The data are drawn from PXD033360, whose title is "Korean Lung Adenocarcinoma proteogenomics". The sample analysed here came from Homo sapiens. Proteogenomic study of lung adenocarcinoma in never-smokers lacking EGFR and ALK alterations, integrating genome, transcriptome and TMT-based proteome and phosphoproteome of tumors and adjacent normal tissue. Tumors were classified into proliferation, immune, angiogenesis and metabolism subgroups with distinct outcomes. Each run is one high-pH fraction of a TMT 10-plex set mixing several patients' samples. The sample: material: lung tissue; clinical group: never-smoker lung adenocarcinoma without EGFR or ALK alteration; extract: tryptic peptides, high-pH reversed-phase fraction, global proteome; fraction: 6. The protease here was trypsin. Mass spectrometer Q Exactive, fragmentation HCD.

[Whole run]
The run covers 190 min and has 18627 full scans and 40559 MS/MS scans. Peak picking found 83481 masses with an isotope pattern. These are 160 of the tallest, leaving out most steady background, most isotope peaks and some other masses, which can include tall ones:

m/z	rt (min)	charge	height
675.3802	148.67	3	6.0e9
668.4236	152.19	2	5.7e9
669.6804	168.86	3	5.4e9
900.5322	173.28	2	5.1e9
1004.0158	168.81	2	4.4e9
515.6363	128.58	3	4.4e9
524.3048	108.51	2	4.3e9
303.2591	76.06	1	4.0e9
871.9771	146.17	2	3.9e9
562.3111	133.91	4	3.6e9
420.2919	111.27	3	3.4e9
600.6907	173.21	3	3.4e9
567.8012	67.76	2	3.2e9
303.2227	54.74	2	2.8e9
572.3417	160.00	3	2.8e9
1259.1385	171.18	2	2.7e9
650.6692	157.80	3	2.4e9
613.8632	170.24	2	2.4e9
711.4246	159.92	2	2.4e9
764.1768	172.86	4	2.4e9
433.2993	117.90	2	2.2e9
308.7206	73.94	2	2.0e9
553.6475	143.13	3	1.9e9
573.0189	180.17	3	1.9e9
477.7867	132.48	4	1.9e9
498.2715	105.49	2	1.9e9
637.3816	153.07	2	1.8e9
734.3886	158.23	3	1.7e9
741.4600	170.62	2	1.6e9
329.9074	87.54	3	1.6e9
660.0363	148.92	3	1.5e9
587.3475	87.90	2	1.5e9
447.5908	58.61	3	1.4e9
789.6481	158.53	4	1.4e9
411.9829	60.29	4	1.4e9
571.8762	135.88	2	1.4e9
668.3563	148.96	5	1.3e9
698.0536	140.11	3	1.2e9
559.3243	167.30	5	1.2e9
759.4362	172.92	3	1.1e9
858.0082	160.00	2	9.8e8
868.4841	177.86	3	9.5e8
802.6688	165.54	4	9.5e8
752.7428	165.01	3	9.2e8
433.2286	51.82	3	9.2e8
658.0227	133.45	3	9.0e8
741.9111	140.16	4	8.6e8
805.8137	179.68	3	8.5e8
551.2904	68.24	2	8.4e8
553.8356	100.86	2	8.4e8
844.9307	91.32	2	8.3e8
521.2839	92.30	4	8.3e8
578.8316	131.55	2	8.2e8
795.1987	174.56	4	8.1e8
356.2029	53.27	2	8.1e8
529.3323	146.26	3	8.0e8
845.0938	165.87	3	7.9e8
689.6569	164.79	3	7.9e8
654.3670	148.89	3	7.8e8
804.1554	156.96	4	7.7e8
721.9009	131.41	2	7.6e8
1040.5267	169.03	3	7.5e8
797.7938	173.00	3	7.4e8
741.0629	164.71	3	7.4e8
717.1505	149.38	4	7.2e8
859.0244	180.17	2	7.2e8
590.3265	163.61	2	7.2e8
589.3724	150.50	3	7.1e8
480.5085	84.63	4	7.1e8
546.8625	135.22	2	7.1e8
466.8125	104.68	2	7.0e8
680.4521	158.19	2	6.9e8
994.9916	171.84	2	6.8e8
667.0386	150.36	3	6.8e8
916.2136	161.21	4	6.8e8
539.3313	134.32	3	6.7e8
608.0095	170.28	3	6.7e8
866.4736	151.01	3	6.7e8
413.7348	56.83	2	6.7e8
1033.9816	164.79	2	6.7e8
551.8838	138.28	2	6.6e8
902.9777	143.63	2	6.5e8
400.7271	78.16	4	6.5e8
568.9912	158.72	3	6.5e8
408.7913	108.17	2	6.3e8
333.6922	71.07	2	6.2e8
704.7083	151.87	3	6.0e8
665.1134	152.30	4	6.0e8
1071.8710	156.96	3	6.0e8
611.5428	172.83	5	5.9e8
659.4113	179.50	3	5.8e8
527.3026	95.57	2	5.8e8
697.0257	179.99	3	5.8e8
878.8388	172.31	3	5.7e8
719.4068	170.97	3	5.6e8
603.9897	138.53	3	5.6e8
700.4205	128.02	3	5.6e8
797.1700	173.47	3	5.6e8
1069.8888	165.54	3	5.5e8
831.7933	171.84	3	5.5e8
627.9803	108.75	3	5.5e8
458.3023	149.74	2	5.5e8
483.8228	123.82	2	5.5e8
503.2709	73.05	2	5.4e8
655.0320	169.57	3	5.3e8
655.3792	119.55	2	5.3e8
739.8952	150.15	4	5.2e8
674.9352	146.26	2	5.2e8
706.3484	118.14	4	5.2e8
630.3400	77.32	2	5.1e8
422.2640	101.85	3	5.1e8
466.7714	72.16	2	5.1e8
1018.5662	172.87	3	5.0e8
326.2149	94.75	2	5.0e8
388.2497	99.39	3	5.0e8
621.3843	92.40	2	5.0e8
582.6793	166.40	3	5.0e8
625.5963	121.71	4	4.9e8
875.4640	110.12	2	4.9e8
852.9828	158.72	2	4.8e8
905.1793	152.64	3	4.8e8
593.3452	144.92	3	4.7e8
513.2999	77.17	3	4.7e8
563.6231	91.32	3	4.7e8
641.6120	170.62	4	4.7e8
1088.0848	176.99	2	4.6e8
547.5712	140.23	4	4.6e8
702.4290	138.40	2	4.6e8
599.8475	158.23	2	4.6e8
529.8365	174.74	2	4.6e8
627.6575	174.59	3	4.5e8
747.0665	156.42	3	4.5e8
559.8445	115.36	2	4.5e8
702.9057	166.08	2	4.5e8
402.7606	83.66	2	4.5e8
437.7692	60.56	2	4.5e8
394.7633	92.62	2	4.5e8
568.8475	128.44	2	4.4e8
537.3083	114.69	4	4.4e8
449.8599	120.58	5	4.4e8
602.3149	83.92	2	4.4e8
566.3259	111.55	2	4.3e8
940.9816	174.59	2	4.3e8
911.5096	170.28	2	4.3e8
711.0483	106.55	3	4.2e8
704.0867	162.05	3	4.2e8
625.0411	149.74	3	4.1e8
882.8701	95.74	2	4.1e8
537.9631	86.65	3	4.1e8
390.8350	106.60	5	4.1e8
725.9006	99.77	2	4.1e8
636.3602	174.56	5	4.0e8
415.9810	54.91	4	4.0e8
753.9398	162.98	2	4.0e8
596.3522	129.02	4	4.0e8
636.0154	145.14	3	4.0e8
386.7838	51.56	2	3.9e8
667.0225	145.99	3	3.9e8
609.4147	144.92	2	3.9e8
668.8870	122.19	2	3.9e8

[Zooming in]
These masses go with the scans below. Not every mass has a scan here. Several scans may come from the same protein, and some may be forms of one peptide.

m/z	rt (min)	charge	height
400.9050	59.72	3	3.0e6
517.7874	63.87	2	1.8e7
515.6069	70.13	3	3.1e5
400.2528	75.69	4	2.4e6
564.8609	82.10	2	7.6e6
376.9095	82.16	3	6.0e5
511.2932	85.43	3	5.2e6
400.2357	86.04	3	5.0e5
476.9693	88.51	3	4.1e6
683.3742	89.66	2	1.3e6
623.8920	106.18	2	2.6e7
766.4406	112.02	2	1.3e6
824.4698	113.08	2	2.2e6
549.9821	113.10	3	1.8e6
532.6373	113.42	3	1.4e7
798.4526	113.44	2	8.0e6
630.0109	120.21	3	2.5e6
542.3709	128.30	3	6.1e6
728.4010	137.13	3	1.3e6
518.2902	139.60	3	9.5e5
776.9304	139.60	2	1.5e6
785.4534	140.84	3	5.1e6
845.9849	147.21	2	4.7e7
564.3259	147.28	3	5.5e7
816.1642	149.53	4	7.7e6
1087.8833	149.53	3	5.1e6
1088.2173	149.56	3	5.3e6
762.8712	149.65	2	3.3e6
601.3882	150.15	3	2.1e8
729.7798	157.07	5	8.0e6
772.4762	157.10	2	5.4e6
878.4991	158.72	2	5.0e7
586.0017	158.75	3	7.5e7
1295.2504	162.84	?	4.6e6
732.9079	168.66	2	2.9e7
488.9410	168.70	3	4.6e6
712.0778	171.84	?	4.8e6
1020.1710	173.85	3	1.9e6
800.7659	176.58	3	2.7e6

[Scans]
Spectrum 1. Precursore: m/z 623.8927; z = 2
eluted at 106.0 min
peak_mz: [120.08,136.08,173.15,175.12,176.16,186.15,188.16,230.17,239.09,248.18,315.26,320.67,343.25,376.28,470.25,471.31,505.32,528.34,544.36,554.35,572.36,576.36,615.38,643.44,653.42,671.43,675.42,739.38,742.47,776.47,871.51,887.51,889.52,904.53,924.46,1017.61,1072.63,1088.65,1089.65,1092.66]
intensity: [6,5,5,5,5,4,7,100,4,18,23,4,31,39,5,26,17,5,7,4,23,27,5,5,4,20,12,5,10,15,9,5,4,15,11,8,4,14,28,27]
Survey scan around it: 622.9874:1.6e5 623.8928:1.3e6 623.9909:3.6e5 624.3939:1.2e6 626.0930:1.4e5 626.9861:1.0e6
Annotation: 230.17 (whole tag), 315.26 (a1), 343.25 (b1), 376.28 (y1), 471.31 (b2), 505.32 (y2), 544.36 (a3), 554.35 (b3-18), 572.36 (b3), 576.36 (y3), 615.38 (parent-17(2+)), 643.44 (a4), 653.42 (b4-18), 671.43 (b4), 675.42 (y4), 742.47 (b5), 776.47 (y5), 871.51 (b6), 887.51 (y6-17), 904.53 (y6)
Sequence: (tmt)-LQTVAEK(tmt)
Confidence: 0.99
Other candidates: nothing close

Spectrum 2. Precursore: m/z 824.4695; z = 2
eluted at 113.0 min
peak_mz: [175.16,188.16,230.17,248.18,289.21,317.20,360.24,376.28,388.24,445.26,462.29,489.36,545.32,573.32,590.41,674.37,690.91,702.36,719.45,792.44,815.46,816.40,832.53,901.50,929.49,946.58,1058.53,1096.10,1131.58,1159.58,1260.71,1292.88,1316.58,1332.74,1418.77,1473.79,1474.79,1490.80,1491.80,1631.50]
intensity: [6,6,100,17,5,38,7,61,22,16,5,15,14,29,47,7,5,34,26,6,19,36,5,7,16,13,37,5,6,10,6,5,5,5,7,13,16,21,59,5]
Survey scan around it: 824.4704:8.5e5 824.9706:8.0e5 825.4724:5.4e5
Annotation: 230.17 (whole tag), 289.21 (a1), 317.20 (b1), 360.24 (a2), 376.28 (y1), 388.24 (b2), 445.26 (b3), 489.36 (y2), 545.32 (a4), 573.32 (b4), 590.41 (y3), 674.37 (a5), 702.36 (b5), 719.45 (y4), 815.46 (parent-18(2+)), 816.40 (b6), 832.53 (y5), 901.50 (a7), 929.49 (b7), 946.58 (y6), 1058.53 (b8), 1131.58 (a9), 1159.58 (b9), 1260.71 (y9)
Sequence: (tmt)-SAGQENLETLK(tmt)
Confidence: 0.99
Other candidates: nothing close

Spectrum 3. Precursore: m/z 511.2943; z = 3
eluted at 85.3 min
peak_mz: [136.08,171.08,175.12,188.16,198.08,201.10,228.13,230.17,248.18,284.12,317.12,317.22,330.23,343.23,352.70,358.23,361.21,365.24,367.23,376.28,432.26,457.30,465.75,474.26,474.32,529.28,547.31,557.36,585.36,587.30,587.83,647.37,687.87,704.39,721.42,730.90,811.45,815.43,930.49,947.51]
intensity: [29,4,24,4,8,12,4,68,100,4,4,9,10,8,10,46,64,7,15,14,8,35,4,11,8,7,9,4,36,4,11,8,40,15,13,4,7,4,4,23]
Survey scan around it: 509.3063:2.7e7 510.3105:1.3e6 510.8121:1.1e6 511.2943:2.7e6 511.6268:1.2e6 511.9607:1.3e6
Annotation: nothing assigned
Sequence: unidentified

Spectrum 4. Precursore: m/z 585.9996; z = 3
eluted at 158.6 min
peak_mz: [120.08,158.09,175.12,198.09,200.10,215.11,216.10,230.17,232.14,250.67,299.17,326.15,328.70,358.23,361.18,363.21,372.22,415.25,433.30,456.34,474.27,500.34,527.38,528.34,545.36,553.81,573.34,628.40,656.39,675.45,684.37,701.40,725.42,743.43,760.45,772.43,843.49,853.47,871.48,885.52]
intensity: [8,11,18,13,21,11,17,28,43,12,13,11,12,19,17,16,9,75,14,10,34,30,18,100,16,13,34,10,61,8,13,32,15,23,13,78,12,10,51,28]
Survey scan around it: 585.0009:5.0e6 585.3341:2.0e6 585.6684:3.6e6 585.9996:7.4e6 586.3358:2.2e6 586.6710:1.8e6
Annotation: 158.09 (y1-17), 175.12 (y1), 198.09 (internal QS-18), 200.10 (internal AQ), 215.11 (y2-17), 216.10 (internal QS), 230.17 (whole tag), 232.14 (y2), 299.17 (internal GLQ), 358.23 (b1), 361.18 (y3), 415.25 (b2), 474.27 (y4), 500.34 (a3), 528.34 (b3), 573.34 (y5), 628.40 (a4), 656.39 (b4), 684.37 (y6-17), 701.40 (y6), 725.42 (b5-18), 743.43 (b5), 772.43 (y7), 843.49 (a6), 853.47 (b6-18), 871.48 (b6), 885.52 (y8)
Sequence: (tmt)-QGLQSQIAQVLEGR
Confidence: 0.99
Other candidates: nothing close

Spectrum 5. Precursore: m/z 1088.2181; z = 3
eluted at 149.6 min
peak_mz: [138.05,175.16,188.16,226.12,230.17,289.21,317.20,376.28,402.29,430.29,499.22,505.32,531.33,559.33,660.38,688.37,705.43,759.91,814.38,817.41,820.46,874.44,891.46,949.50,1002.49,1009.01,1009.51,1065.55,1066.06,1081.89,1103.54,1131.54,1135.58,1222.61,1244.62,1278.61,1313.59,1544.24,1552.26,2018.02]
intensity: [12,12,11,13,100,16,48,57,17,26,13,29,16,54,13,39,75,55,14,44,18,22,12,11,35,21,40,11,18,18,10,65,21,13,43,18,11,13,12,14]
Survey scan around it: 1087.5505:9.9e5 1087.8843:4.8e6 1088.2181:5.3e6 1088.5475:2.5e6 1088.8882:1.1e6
Annotation: 226.12 (internal PQ), 230.17 (whole tag), 289.21 (a1), 317.20 (b1), 376.28 (y1), 402.29 (a2), 430.29 (b2), 499.22 (internal PQSAD), 505.32 (y2), 531.33 (a3), 559.33 (b3), 660.38 (a4), 688.37 (b4), 705.43 (y4), 759.91 (y10(2+)), 817.41 (b5), 820.46 (y5), 874.44 (b6), 949.50 (y6), 1002.49 (b7), 1009.01 (y15(2+)), 1009.51 (y15(2+) M+1), 1065.55 (y16(2+)), 1066.06 (y16(2+) M+1), 1103.54 (a8), 1131.54 (b8), 1135.58 (y7), 1222.61 (y19(2+)), 1244.62 (b9), 1278.61 (b20(2+))
Sequence: (tmt)-SLEEEGQELPQSADVQRWEDTVEK(tmt) selected as M+2
Confidence: 0.99
Other candidates: nothing close

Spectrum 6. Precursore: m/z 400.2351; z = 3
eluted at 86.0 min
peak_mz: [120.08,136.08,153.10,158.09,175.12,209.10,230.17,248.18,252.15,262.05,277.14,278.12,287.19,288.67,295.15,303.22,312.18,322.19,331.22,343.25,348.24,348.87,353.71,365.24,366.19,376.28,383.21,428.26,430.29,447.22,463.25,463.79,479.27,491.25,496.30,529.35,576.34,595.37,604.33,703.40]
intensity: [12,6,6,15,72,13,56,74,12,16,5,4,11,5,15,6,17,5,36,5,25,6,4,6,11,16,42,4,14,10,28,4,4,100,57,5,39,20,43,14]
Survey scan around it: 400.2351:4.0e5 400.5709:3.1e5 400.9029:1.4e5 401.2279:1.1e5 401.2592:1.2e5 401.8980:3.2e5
Annotation: 158.09 (y1-17), 175.12 (y1), 209.10 (internal AH), 230.17 (whole tag), 295.15 (y2-17), 303.22 (a1), 312.18 (y2), 322.19 (internal IAH), 331.22 (b1), 366.19 (y3-17), 383.21 (y3), 463.25 (a2), 479.27 (y4-17), 491.25 (b2), 496.30 (y4), 576.34 (a3), 595.37 (y5), 604.33 (b3), 703.40 (b4)
Sequence: (tmt)-TC(cam)IVIAHR
Confidence: 0.99
Other candidates: nothing close

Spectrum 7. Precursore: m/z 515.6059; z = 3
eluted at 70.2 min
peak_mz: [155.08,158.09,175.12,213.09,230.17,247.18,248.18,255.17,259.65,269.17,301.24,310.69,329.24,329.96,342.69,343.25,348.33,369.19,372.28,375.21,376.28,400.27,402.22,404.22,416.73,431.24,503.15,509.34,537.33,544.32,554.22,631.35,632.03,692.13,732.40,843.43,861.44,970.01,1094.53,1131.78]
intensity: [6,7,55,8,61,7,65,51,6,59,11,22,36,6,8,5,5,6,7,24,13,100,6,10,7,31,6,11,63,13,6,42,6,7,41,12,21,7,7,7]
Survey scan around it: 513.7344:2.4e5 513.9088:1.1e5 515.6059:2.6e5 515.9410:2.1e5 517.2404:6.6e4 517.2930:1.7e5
Annotation: 158.09 (y1-17), 175.12 (y1), 230.17 (whole tag), 269.17 (b3(2+)), 301.24 (a1), 329.24 (b1), 342.69 (b4(2+)), 372.28 (a2), 400.27 (b2), 431.24 (y4), 509.34 (a3), 537.33 (b3), 544.32 (y5), 631.35 (y6), 732.40 (y7), 843.43 (y8-18), 861.44 (y8)
Sequence: (tmt)-VAHM(ox)ETSLGQAR
Confidence: 0.99
Other candidates: nothing close

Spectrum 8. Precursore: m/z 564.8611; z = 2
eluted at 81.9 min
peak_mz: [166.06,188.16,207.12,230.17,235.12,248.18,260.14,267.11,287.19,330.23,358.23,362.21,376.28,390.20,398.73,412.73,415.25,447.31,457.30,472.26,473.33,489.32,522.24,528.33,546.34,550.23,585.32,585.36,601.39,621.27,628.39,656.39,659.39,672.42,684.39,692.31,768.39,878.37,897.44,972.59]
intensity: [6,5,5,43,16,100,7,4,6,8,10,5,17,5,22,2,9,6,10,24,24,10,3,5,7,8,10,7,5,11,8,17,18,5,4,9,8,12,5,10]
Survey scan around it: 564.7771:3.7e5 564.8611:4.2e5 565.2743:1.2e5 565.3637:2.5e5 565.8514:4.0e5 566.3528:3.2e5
Annotation: 230.17 (whole tag), 287.19 (b1), 330.23 (a2), 358.23 (b2), 376.28 (y1), 457.30 (b3), 473.33 (y2), 528.33 (b4), 585.36 (b5), 601.39 (y4), 656.39 (b6), 672.42 (y5)
Sequence: (tmt)-GAVAGAPK(tmt)
Confidence: 0.99
Other candidates: nothing close

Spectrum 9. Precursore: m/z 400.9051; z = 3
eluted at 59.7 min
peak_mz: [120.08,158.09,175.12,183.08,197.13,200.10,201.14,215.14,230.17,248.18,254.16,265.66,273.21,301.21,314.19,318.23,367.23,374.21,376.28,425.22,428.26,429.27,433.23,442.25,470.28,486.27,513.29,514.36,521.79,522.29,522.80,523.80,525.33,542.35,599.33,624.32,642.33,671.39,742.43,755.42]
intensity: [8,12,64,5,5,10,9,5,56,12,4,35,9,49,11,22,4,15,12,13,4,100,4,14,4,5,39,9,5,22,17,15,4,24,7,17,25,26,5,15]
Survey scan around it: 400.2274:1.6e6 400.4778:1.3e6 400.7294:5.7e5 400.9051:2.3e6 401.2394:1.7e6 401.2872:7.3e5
Annotation: 158.09 (y1-17), 175.12 (y1), 200.10 (internal AQ), 230.17 (whole tag), 265.66 (y4(2+)), 273.21 (a1), 301.21 (b1), 314.19 (y2-17), 429.27 (b2), 442.25 (y3-17), 513.29 (y4-17), 514.36 (a3), 525.33 (b3-17), 542.35 (b3), 642.33 (y5-17), 671.39 (b4), 742.43 (b5), 755.42 (y6-17)
Sequence: (tmt)-AQLEAQRR
Confidence: 0.99
Other candidates: nothing close

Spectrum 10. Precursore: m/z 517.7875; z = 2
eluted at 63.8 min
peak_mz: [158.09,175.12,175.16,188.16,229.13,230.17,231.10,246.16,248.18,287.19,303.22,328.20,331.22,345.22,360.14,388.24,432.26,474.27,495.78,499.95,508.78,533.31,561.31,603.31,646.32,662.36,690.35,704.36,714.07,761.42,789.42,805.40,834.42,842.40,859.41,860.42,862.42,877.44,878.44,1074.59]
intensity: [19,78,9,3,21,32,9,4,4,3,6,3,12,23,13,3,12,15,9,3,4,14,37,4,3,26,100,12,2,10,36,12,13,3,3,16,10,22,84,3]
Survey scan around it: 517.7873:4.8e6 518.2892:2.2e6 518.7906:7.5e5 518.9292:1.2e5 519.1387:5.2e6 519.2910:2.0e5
Annotation: 158.09 (y1-17), 175.12 (y1), 229.13 (y2-17), 230.17 (whole tag), 231.10 (internal TE), 246.16 (y2), 303.22 (a1), 328.20 (y3-17), 331.22 (b1), 345.22 (y3), 360.14 (internal TEE), 432.26 (b2), 474.27 (y4), 508.78 (parent-18(2+)), 533.31 (a3), 561.31 (b3), 603.31 (y5), 662.36 (a4), 690.35 (b4), 704.36 (y6), 761.42 (a5), 789.42 (b5)
Sequence: (tmt)-TTEEVAR
Confidence: 0.99
Other candidates: nothing close

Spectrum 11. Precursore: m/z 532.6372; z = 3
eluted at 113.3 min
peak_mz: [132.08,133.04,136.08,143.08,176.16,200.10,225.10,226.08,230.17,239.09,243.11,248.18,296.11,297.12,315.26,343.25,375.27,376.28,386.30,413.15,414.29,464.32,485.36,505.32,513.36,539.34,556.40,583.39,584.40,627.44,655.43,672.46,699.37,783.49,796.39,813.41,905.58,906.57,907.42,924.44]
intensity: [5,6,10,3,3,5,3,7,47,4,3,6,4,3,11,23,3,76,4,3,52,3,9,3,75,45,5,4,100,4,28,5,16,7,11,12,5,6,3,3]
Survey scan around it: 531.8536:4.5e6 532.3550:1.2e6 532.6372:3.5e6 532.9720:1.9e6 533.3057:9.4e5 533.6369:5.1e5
Annotation: 133.04 (C(cam) immonium), 136.08 (Y immonium), 143.08 (internal AA), 200.10 (internal AQ), 230.17 (whole tag), 243.11 (internal QN), 315.26 (a1), 343.25 (b1), 376.28 (y1), 386.30 (a2), 414.29 (b2), 485.36 (a3), 513.36 (b3), 539.34 (y2), 556.40 (a4), 584.40 (b4), 627.44 (a5), 655.43 (b5), 699.37 (y3), 783.49 (b6), 796.39 (y4-17), 813.41 (y4), 924.44 (y5-17)
Sequence: (tmt)-IAVAAQNC(cam)YK(tmt)
Confidence: 0.99
Other candidates: nothing close

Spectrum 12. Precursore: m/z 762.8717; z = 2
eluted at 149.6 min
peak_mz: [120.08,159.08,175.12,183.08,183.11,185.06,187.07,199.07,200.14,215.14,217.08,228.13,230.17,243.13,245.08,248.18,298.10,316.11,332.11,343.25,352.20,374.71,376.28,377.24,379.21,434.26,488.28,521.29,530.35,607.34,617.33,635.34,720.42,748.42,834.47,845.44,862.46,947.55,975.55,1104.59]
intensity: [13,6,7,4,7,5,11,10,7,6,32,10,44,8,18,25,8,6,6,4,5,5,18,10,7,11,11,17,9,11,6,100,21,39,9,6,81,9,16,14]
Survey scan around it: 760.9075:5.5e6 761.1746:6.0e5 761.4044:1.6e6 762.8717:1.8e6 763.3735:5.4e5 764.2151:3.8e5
Annotation: 120.08 (F immonium), 159.08 (internal AD-28), 187.07 (internal AD), 200.14 (internal NI-28), 215.14 (internal LE-28), 217.08 (y2-18), 228.13 (internal NI), 230.17 (whole tag), 243.13 (internal LE), 245.08 (internal DE), 298.10 (internal EAD-18), 316.11 (internal EAD), 332.11 (y3-18), 377.24 (b1), 434.26 (b2), 521.29 (b3), 607.34 (a4), 617.33 (b4-18), 635.34 (b4), 720.42 (a5), 748.42 (b5), 834.47 (a6), 845.44 (b6-17), 862.46 (b6), 947.55 (a7), 975.55 (b7), 1104.59 (b8)
Sequence: (tmt)-FGSNINLEADES
Confidence: 0.99
Other candidates: nothing close

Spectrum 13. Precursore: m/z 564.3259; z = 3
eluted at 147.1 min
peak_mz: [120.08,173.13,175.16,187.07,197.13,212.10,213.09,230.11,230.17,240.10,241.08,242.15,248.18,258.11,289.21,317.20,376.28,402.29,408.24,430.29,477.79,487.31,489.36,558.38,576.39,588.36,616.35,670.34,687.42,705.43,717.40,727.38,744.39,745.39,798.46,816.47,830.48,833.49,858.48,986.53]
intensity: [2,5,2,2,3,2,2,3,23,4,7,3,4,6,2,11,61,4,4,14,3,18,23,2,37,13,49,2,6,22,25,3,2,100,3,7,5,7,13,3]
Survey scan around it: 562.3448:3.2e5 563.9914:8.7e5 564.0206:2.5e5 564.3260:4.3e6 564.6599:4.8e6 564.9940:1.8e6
Annotation: 187.07 (internal GE), 230.11 (internal QE-28), 230.17 (whole tag), 240.10 (internal QE-18), 242.15 (internal IQ), 258.11 (internal QE), 289.21 (a1), 317.20 (b1), 376.28 (y1), 402.29 (a2), 408.24 (y5-18(2+)), 430.29 (b2), 487.31 (b3), 489.36 (y2), 558.38 (y3-18), 576.39 (y3), 588.36 (a4), 616.35 (b4), 687.42 (y4-18), 705.43 (y4), 717.40 (a5), 727.38 (b5-18), 745.39 (b5), 816.47 (y5-17), 830.48 (a6), 833.49 (y5), 858.48 (b6), 986.53 (b7)
Sequence: (tmt)-SLGEEIQESLK(tmt)
Confidence: 0.99
Other candidates: nothing close

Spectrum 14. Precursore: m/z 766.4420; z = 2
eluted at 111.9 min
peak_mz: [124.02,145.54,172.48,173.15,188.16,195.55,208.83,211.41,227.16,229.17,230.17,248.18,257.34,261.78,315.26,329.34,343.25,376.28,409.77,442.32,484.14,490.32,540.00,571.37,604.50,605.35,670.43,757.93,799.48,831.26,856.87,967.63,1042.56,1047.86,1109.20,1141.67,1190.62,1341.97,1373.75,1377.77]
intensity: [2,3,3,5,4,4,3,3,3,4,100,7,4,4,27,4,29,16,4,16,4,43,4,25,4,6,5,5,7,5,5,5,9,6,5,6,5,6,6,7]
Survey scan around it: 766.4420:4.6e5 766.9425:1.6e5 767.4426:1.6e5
Annotation: 230.17 (whole tag), 315.26 (a1), 343.25 (b1), 376.28 (y1), 442.32 (b2), 490.32 (y2), 571.37 (b3), 605.35 (y3), 670.43 (b4), 757.93 (parent-17(2+)), 799.48 (b5), 1042.56 (b7)
Sequence: (tmt)-IVEVEQDNK(tmt)
Confidence: 0.99
Other candidates: nothing close

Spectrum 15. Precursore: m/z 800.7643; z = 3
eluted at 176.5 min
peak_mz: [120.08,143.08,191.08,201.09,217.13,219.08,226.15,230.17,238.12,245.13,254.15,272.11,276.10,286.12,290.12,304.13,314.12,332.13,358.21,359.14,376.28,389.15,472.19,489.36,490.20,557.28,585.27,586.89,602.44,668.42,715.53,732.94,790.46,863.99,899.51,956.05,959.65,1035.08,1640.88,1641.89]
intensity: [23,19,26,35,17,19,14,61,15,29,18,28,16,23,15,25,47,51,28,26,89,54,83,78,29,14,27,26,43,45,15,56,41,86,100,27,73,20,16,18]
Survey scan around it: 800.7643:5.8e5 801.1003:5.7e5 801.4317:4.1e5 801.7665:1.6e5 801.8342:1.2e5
Annotation: 120.08 (F immonium), 191.08 (internal SM-28), 201.09 (b2), 217.13 (internal PF-28), 219.08 (internal SM), 230.17 (whole tag), 245.13 (internal PF), 272.11 (internal MGT-18), 276.10 (internal SMG), 290.12 (internal MGT), 304.13 (a3), 314.12 (b3-18), 332.13 (b3), 358.21 (internal PFL), 376.28 (y1), 389.15 (b4), 472.19 (b5-18), 489.36 (y2), 490.20 (b5), 585.27 (b6-18), 586.89 (y8(2+)), 602.44 (y3), 668.42 (y9(2+)), 715.53 (y4), 732.94 (y10(2+)), 790.46 (y11(2+)), 863.99 (y12(2+)), 899.51 (y13(2+)), 956.05 (y14(2+)), 959.65 (y6), 1035.08 (y16(2+))
Sequence: (ac)-ASMGTLAFDEYGRPFLIIK(tmt)
Confidence: 0.99
Other candidates: nothing close

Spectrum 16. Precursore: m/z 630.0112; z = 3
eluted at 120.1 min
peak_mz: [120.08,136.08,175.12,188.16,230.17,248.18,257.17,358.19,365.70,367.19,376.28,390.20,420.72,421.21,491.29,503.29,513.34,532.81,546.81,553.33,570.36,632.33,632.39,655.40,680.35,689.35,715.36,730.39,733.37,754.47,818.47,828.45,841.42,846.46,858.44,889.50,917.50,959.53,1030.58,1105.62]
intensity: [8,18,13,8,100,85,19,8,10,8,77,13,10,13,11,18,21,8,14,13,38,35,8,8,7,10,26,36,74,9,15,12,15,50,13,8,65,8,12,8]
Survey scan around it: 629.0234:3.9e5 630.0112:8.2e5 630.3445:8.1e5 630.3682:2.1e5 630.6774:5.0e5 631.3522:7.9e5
Annotation: 230.17 (whole tag), 257.17 (y2(2+)), 365.70 (y4(2+)), 376.28 (y1), 390.20 (b1), 421.21 (y5-17(2+)), 503.29 (b2), 513.34 (y2), 553.33 (y3-17), 570.36 (y3), 632.33 (b3), 715.36 (b4-18), 730.39 (y4), 733.37 (b4), 818.47 (a5), 828.45 (b5-18), 841.42 (y5-17), 846.46 (b5), 858.44 (y5), 889.50 (a6), 917.50 (b6), 1030.58 (b7)
Sequence: (tmt)-C(cam)LETLAIQC(cam)GHK(tmt)
Confidence: 0.99
Other candidates: nothing close

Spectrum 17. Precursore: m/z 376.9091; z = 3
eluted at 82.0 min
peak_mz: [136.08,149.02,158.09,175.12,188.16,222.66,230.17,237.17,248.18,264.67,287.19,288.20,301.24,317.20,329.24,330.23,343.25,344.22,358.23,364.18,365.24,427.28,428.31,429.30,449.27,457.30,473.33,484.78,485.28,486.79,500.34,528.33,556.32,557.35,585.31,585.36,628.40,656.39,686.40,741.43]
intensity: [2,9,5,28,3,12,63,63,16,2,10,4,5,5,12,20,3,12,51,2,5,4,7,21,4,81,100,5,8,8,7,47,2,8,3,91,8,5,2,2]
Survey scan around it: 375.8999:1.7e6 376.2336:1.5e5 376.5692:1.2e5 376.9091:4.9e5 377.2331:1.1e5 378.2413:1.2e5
Same neutral mass as scan 8, at another charge and at about the same time. Recurring here: that scan's b1, b2, b3, b4, b5, b6 and y2.
Annotation: 230.17 (whole tag), 237.17 (y2(2+)), 287.19 (b1), 330.23 (a2), 358.23 (b2), 429.30 (a3), 457.30 (b3), 473.33 (y2), 500.34 (a4), 528.33 (b4), 585.36 (b5), 628.40 (a6), 656.39 (b6)
Sequence: (tmt)-GAVAGAPK(tmt)
Confidence: 0.98
Other candidates: nothing close

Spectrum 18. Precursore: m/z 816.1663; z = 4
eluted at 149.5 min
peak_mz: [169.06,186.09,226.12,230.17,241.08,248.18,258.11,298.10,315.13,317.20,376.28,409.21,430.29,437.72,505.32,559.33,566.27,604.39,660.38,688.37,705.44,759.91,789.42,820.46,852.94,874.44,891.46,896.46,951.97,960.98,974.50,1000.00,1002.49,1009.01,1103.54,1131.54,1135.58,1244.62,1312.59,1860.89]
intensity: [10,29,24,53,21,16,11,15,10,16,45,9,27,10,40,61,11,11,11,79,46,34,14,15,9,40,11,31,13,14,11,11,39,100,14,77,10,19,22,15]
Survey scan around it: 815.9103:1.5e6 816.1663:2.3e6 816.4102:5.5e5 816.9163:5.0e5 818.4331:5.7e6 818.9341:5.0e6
Annotation: 186.09 (internal GQ), 226.12 (internal PQ), 230.17 (whole tag), 258.11 (internal QE), 315.13 (internal EGQ), 317.20 (b1), 376.28 (y1), 430.29 (b2), 505.32 (y2), 559.33 (b3), 604.39 (y3), 660.38 (a4), 688.37 (b4), 705.44 (y4), 759.91 (y10(2+)), 820.46 (y5), 852.94 (y12(2+)), 874.44 (b6), 896.46 (y13(2+)), 951.97 (y14-17(2+)), 974.50 (a7), 1000.00 (y15-18(2+)), 1002.49 (b7), 1009.01 (y15(2+)), 1103.54 (a8), 1131.54 (b8), 1135.58 (y7), 1244.62 (b9)
Sequence: (tmt)-SLEEEGQELPQSADVQRWEDTVEK(tmt) selected as M+1
Confidence: 0.99
Other candidates: nothing close

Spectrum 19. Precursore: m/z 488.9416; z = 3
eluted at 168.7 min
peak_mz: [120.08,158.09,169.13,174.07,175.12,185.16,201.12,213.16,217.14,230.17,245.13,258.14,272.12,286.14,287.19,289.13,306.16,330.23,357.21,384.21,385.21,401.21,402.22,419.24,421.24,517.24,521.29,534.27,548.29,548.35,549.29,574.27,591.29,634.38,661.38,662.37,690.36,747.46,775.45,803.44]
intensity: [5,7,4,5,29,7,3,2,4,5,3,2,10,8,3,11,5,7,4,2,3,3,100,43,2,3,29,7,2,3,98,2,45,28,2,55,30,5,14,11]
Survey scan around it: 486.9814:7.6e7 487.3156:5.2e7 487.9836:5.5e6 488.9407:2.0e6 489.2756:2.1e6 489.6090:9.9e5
Annotation: 120.08 (F immonium), 158.09 (y1-17), 175.12 (y1), 185.16 (internal LV-28), 213.16 (internal LV), 217.14 (internal LM-28), 230.17 (whole tag), 245.13 (internal LM), 272.12 (internal VGD), 286.14 (internal GDL), 287.19 (b1), 289.13 (y2-17), 306.16 (y2), 384.21 (b2-18), 385.21 (internal LVGD), 402.22 (b2), 419.24 (y3), 517.24 (y4-17), 521.29 (a3), 534.27 (y4), 549.29 (b3), 574.27 (y5-17), 591.29 (y5), 634.38 (a4), 662.37 (b4), 690.36 (y6), 747.46 (a5), 775.45 (b5), 803.44 (y7)
Sequence: (tmt)-GDFILVGDLMR
Confidence: 0.99
Other candidates: nothing close

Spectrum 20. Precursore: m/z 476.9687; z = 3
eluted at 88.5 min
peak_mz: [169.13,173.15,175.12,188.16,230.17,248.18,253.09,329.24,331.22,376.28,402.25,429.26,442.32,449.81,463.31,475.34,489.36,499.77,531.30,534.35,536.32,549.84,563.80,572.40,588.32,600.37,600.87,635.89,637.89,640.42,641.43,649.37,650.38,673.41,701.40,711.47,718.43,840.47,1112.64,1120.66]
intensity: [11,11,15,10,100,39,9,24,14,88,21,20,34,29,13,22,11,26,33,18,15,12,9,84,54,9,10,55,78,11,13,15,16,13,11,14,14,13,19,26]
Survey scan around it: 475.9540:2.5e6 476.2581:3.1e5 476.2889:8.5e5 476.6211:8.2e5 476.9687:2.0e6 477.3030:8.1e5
Annotation: 230.17 (whole tag), 331.22 (b1), 376.28 (y1), 402.25 (b2), 429.26 (b6(2+)), 449.81 (y6(2+)), 475.34 (y2), 531.30 (b3), 549.84 (y8(2+)), 572.40 (y3), 588.32 (b4), 673.41 (a5), 701.40 (b5), 711.47 (y4-17), 840.47 (b6-17)
Sequence: (tmt)-TAEGLRPVK(tmt)
Confidence: 0.99
Other candidates: nothing close

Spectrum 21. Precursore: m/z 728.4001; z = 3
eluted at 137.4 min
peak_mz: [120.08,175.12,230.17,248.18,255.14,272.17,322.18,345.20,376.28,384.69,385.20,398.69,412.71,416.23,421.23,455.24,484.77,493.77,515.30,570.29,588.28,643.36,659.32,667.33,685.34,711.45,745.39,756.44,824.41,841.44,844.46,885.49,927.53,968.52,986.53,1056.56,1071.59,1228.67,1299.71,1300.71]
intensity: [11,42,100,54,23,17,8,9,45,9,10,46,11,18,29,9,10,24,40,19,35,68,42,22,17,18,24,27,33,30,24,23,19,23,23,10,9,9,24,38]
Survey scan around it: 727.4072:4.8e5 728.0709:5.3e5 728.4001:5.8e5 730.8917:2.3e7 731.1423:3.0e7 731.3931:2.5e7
Annotation: 175.12 (y1), 230.17 (whole tag), 345.20 (b1), 412.71 (y7-17(2+)), 416.23 (b2), 421.23 (y7(2+)), 515.30 (b3), 643.36 (b4), 667.33 (internal PPGC(cam)VR), 756.44 (b5), 824.41 (y7-17), 841.44 (y7), 885.49 (b6), 968.52 (b7-18), 986.53 (b7), 1228.67 (b9)
Sequence: (tmt)-DAVQLETLELPPGC(cam)VRR selected as M+1
Confidence: 0.99
Other candidates: nothing close

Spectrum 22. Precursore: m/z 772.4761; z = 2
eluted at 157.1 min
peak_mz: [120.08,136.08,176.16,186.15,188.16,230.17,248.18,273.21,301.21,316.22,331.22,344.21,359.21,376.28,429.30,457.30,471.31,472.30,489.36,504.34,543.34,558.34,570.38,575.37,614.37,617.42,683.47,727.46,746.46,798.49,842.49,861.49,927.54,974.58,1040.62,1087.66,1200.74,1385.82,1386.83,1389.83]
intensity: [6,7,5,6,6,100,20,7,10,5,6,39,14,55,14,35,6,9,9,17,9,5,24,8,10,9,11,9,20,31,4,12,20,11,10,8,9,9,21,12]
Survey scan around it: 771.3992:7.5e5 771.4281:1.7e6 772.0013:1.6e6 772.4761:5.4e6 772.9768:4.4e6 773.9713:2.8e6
Annotation: 230.17 (whole tag), 316.22 (a1), 344.21 (b1), 376.28 (y1), 429.30 (a2), 457.30 (b2), 504.34 (y2), 570.38 (b3), 617.42 (y3), 683.47 (b4), 746.46 (y4), 798.49 (b5), 861.49 (y5), 927.54 (b6), 974.58 (y6), 1040.62 (b7), 1087.66 (y7), 1200.74 (y8)
Sequence: (tmt)-NLLLDELQK(tmt)
Confidence: 0.99
Other candidates: nothing close

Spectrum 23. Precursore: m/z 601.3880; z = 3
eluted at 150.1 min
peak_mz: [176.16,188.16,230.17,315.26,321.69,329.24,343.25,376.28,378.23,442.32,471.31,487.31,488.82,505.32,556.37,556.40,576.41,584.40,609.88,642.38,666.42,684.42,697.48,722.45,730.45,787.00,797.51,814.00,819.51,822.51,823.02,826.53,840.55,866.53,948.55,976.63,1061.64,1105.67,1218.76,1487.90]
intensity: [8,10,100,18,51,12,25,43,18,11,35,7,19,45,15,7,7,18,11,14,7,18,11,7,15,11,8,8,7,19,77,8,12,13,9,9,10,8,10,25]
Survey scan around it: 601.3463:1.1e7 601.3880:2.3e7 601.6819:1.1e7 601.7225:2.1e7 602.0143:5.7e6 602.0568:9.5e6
Annotation: 230.17 (whole tag), 315.26 (a1), 343.25 (b1), 376.28 (y1), 471.31 (b2), 487.31 (y8(3+)), 488.82 (y4(2+)), 556.40 (a3), 584.40 (b3), 609.88 (y6(2+)), 666.42 (y7(2+)), 697.48 (b4), 730.45 (y8(2+)), 826.53 (b5), 976.63 (y4), 1105.67 (y5), 1218.76 (y6)
Sequence: (tmt)-IQILEGWK(tmt)K(tmt)
Confidence: 0.99
Other candidates: nothing close

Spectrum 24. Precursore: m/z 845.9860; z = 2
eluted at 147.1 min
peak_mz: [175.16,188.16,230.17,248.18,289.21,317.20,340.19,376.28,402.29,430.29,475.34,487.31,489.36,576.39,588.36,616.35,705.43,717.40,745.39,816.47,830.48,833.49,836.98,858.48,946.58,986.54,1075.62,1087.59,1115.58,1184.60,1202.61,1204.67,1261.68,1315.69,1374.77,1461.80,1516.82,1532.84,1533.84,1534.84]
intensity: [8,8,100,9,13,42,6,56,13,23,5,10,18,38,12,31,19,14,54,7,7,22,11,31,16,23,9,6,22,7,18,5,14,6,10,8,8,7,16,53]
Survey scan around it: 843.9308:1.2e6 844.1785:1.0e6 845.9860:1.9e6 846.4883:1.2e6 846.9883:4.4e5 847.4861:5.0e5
Same neutral mass as scan 13, in a different charge state and at about the same time. Shared peaks include that scan's b5, b6, b7, y1, y2, y3, y4 and y5.
Annotation: 230.17 (whole tag), 289.21 (a1), 317.20 (b1), 376.28 (y1), 402.29 (a2), 430.29 (b2), 487.31 (b3), 489.36 (y2), 576.39 (y3), 588.36 (a4), 616.35 (b4), 705.43 (y4), 717.40 (a5), 745.39 (b5), 816.47 (y5-17), 830.48 (a6), 833.49 (y5), 836.98 (parent-18(2+)), 858.48 (b6), 946.58 (y6), 986.54 (b7), 1075.62 (y7), 1087.59 (a8), 1115.58 (b8), 1184.60 (b9-18), 1202.61 (b9), 1204.67 (y8), 1261.68 (y9), 1315.69 (b10), 1374.77 (y10)
Sequence: (tmt)-SLGEEIQESLK(tmt)
Confidence: 0.99
Other candidates: nothing close

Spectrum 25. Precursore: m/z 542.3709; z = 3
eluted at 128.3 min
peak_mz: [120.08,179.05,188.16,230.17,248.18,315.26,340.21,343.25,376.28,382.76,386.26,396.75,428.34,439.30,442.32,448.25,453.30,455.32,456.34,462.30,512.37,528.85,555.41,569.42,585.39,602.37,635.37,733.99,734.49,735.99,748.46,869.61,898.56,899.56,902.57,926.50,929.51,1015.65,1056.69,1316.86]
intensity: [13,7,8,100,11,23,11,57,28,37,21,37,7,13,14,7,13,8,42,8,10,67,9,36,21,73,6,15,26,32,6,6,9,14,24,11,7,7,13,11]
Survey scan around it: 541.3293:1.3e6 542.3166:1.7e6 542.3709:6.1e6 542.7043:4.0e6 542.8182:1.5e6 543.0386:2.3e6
Annotation: 230.17 (whole tag), 315.26 (a1), 343.25 (b1), 376.28 (y1), 428.34 (a2), 455.32 (y2-18), 456.34 (b2), 528.85 (y5(2+)), 569.42 (b3), 585.39 (y6(2+)), 1056.69 (y5)
Sequence: (tmt)-LLIK(tmt)EPPK(tmt)
Confidence: 0.90
Other candidates: nothing close

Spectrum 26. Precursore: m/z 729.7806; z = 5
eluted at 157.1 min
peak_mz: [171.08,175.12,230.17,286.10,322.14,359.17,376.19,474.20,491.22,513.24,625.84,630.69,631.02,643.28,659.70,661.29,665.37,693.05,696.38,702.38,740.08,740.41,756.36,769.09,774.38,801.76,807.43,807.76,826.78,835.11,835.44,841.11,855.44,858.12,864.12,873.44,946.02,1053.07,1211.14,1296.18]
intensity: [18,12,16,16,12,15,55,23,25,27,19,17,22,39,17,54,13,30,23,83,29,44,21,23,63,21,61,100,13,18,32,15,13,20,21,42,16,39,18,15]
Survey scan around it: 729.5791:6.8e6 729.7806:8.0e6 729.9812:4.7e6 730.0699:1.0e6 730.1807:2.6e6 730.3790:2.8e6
Annotation: nothing assigned
Sequence: none found

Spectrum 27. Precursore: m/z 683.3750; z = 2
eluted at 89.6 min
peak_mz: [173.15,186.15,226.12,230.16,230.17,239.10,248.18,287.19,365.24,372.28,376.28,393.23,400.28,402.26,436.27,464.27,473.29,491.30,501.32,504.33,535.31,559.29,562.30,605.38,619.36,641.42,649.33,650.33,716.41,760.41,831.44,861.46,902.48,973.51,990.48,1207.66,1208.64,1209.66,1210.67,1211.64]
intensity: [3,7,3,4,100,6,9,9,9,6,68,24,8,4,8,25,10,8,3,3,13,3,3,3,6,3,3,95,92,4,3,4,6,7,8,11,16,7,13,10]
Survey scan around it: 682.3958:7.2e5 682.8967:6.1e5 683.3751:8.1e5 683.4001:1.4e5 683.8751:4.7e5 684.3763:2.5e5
Annotation: 226.12 (internal PQ), 230.17 (whole tag), 365.24 (a1), 376.28 (y1), 393.23 (b1), 436.27 (a2), 464.27 (b2), 473.29 (y2-18), 491.30 (y2), 535.31 (b3), 619.36 (y3), 650.33 (b4), 716.41 (y4), 831.44 (y5), 902.48 (y6), 973.51 (y7), 990.48 (b7)
Sequence: (tmt)-YAADPQDK(tmt)
Confidence: 0.99
Other candidates: nothing close

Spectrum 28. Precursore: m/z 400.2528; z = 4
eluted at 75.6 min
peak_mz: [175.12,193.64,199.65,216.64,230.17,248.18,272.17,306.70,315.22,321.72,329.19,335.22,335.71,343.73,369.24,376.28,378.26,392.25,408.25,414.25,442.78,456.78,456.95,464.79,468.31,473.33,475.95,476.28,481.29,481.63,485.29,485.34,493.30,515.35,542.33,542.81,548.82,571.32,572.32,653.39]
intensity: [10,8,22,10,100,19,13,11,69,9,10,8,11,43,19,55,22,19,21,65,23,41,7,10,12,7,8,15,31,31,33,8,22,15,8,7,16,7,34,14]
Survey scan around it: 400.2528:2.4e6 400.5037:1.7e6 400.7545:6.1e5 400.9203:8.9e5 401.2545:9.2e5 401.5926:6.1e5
Annotation: 193.64 (b1(2+)), 230.17 (whole tag), 306.70 (y3-17(2+)), 315.22 (y3(2+)), 335.22 (y4-17(2+)), 335.71 (b4(2+)), 343.73 (y4(2+)), 376.28 (y1), 392.25 (b5(2+)), 408.25 (y5(2+)), 456.78 (b6(2+)), 464.79 (y6(2+)), 468.31 (b2-17), 476.28 (b7-18(2+)), 485.29 (b7(2+)), 485.34 (b2), 493.30 (y7(2+)), 515.35 (y2-17), 548.82 (y8-17(2+)), 653.39 (b4-17)
Sequence: (tmt)-RVQGLEGPRK(tmt)
Confidence: 0.99
Other candidates: nothing close

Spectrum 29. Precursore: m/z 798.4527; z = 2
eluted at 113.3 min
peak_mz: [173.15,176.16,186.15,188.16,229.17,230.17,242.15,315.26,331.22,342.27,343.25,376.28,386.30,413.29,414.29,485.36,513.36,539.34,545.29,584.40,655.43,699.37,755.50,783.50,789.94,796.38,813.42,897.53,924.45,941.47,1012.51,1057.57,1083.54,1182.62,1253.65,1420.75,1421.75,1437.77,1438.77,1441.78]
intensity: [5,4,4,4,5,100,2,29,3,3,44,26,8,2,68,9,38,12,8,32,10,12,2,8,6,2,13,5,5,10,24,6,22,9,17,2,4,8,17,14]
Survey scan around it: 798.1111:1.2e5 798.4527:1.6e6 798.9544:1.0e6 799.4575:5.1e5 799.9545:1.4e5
Same neutral mass as scan 11, in a different charge state and at about the same time. Shared peaks include scan 11's b3, b4, b5, b6, y1, y2, y3 and y4.
Annotation: 230.17 (whole tag), 242.15 (internal AVA), 315.26 (a1), 343.25 (b1), 376.28 (y1), 386.30 (a2), 414.29 (b2), 485.36 (a3), 513.36 (b3), 539.34 (y2), 584.40 (b4), 655.43 (b5), 699.37 (y3), 755.50 (a6), 783.50 (b6), 789.94 (parent-17(2+)), 796.38 (y4-17), 813.42 (y4), 897.53 (b7), 924.45 (y5-17), 941.47 (y5), 1012.51 (y6), 1057.57 (b8), 1083.54 (y7), 1182.62 (y8), 1253.65 (y9)
Sequence: (tmt)-IAVAAQNC(cam)YK(tmt)
Confidence: 0.99
Other candidates: nothing close

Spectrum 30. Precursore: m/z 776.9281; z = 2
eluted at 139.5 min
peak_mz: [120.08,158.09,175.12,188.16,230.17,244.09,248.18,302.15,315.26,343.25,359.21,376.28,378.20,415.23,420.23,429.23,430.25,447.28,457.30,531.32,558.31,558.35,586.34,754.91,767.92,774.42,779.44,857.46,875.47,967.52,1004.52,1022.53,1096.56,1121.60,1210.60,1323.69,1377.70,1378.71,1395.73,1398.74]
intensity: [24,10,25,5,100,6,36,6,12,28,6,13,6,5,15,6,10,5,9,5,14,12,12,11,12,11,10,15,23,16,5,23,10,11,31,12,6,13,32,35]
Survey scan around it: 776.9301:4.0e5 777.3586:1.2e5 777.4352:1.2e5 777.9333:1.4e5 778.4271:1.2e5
Annotation: 120.08 (F immonium), 158.09 (y1-17), 175.12 (y1), 230.17 (whole tag), 244.09 (internal NE), 302.15 (y3-17), 315.26 (a1), 343.25 (b1), 415.23 (y4-17), 457.30 (b2), 531.32 (y5), 558.35 (a3), 586.34 (b3), 767.92 (parent-18(2+)), 774.42 (b5), 779.44 (y7), 857.46 (b6-18), 875.47 (b6), 967.52 (y9), 1004.52 (b7-18), 1022.53 (b7), 1096.56 (y10), 1121.60 (b8), 1210.60 (y11)
Sequence: (tmt)-LNESTTFVLGSR
Confidence: 0.99
Other candidates: nothing close

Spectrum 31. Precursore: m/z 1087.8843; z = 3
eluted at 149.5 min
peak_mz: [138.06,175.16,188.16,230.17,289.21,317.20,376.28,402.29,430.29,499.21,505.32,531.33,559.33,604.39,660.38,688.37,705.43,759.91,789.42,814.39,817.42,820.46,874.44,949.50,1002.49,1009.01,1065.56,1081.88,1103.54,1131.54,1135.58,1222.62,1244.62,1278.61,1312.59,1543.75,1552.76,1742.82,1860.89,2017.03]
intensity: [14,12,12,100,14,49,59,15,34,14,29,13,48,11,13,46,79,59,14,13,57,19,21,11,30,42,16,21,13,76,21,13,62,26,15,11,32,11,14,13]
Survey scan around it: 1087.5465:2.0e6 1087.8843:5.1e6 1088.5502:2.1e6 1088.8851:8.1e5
Annotation: 230.17 (whole tag), 289.21 (a1), 317.20 (b1), 376.28 (y1), 402.29 (a2), 430.29 (b2), 499.21 (internal PQSAD), 505.32 (y2), 531.33 (a3), 559.33 (b3), 604.39 (y3), 660.38 (a4), 688.37 (b4), 705.43 (y4), 759.91 (y10(2+)), 789.42 (a5), 817.42 (b5), 820.46 (y5), 874.44 (b6), 949.50 (y6), 1002.49 (b7), 1009.01 (y15(2+)), 1065.56 (y16(2+)), 1081.88 (parent-17(3+)), 1103.54 (a8), 1131.54 (b8), 1135.58 (y7), 1222.62 (y19(2+)), 1244.62 (b9), 1278.61 (b20(2+)), 1742.82 (b14), 2017.03 (y15)
Sequence: (tmt)-SLEEEGQELPQSADVQRWEDTVEK(tmt) selected as M+1
Confidence: 0.99
Other candidates: nothing close

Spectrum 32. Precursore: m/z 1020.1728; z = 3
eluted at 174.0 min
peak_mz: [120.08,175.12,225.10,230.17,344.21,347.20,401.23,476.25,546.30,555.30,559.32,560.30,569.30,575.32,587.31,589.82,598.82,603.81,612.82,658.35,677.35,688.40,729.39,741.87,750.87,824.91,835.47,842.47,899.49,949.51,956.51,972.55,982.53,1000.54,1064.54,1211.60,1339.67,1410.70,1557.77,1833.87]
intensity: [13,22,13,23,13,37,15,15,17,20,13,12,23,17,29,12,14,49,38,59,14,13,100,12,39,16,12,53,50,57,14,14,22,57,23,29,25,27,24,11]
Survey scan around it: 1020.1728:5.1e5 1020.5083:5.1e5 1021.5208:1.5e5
Annotation: 120.08 (F immonium), 175.12 (y1), 225.10 (internal HS), 230.17 (whole tag), 344.21 (b1), 347.20 (y3), 401.23 (b2), 476.25 (y4), 559.32 (a3), 560.30 (b9-18(2+)), 569.30 (b9(2+)), 575.32 (y5), 587.31 (b3), 603.81 (b10-18(2+)), 612.82 (b10(2+)), 658.35 (b4), 677.35 (b11-18(2+)), 688.40 (y6), 729.39 (b5), 741.87 (b12-18(2+)), 750.87 (b12(2+)), 835.47 (y7), 842.47 (b6), 899.49 (b7), 949.51 (y8), 972.55 (a8), 982.53 (b8-18), 1000.54 (b8), 1064.54 (y9), 1211.60 (y10), 1339.67 (y11), 1410.70 (y12), 1557.77 (y13), 1833.87 (y15)
Sequence: (tmt)-NGWAAIGTHSFEFAQFDNFLVEATR selected as M+1
Confidence: 0.99
Other candidates: nothing close

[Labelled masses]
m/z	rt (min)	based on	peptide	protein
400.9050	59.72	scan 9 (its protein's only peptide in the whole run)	(tmt)-AQLEAQRR	HOOK2 (rests on one peptide)
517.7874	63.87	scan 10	(tmt)-TTEEVAR	NES
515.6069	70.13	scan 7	(tmt)-VAHM(ox)ETSLGQAR	NES
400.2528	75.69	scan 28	(tmt)-RVQGLEGPRK(tmt)	NES
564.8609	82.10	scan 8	(tmt)-GAVAGAPK(tmt)	NES
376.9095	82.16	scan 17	(tmt)-GAVAGAPK(tmt)	NES
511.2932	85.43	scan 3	unassigned	-
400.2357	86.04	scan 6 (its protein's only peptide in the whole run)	(tmt)-TC(cam)IVIAHR	ABCB4 (or a close relative) (rests on one peptide)
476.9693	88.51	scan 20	(tmt)-TAEGLRPVK(tmt)	DDB1
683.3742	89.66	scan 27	(tmt)-YAADPQDK(tmt)	DNTTIP1
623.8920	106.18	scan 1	(tmt)-LQTVAEK(tmt)	DDB1
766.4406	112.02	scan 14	(tmt)-IVEVEQDNK(tmt)	ARHGAP45
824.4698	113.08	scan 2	(tmt)-SAGQENLETLK(tmt)	NES
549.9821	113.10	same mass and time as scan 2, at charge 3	(tmt)-SAGQENLETLK(tmt)	NES
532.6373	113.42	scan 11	(tmt)-IAVAAQNC(cam)YK(tmt)	TPI1
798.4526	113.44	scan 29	(tmt)-IAVAAQNC(cam)YK(tmt)	TPI1
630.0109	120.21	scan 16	(tmt)-C(cam)LETLAIQC(cam)GHK(tmt)	ARHGAP45
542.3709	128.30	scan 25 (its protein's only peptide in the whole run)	(tmt)-LLIK(tmt)EPPK(tmt)	MEFV (rests on one peptide)
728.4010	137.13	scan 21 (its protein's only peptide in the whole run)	(tmt)-DAVQLETLELPPGC(cam)VRR selected as M+1	FKBP10 (rests on one peptide)
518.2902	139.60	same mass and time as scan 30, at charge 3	(tmt)-LNESTTFVLGSR	DNTTIP1
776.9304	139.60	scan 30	(tmt)-LNESTTFVLGSR	DNTTIP1
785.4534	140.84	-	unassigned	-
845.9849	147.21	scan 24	(tmt)-SLGEEIQESLK(tmt)	NES
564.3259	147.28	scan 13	(tmt)-SLGEEIQESLK(tmt)	NES
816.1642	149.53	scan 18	(tmt)-SLEEEGQELPQSADVQRWEDTVEK(tmt) selected as M+1	NES
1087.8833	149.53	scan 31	(tmt)-SLEEEGQELPQSADVQRWEDTVEK(tmt) selected as M+1	NES
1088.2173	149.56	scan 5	(tmt)-SLEEEGQELPQSADVQRWEDTVEK(tmt) selected as M+2	NES
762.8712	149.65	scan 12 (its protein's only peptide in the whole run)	(tmt)-FGSNINLEADES	PFDN4 (rests on one peptide)
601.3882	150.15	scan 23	(tmt)-IQILEGWK(tmt)K(tmt)	NQO1
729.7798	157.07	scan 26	unassigned	-
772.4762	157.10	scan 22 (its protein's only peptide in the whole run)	(tmt)-NLLLDELQK(tmt)	NSUN6 (rests on one peptide)
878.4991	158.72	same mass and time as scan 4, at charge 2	(tmt)-QGLQSQIAQVLEGR	NES
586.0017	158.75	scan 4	(tmt)-QGLQSQIAQVLEGR	NES
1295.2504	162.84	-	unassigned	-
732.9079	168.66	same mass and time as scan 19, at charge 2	(tmt)-GDFILVGDLMR	DDB1
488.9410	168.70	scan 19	(tmt)-GDFILVGDLMR	DDB1
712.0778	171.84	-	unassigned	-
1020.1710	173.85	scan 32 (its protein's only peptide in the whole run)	(tmt)-NGWAAIGTHSFEFAQFDNFLVEATR selected as M+1	GALC (rests on one peptide)
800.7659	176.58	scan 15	(ac)-ASMGTLAFDEYGRPFLIIK(tmt)	CCT5

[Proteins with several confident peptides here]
- Scans 1, 19 and 20: 3 peptides of DNA damage-binding protein 1 (DDB1, Q16531). These scans cover residues 45-53, 858-864 and 918-928 of its 1140 residues.
- Scans 2, 4, 5, 7, 8, 10, 13, 17, 18, 24, 28 and 31: 8 peptides of Nestin (NES, P48681). These scans cover residues 105-111, 197-208, 272-285, 548-558, 831-841, 934-957, 1133-1142 and 1475-1482 of its 1621 residues.
- Scans 14 and 16: 2 peptides of Rho GTPase-activating protein 45 (ARHGAP45, Q92619). These scans cover residues 739-750 and 916-924 of its 1136 residues.
- Scans 27 and 30: 2 peptides of Deoxynucleotidyltransferase terminal-interacting protein 1 (DNTTIP1, Q9H147). These scans cover residues 207-218 and 242-249 of its 329 residues.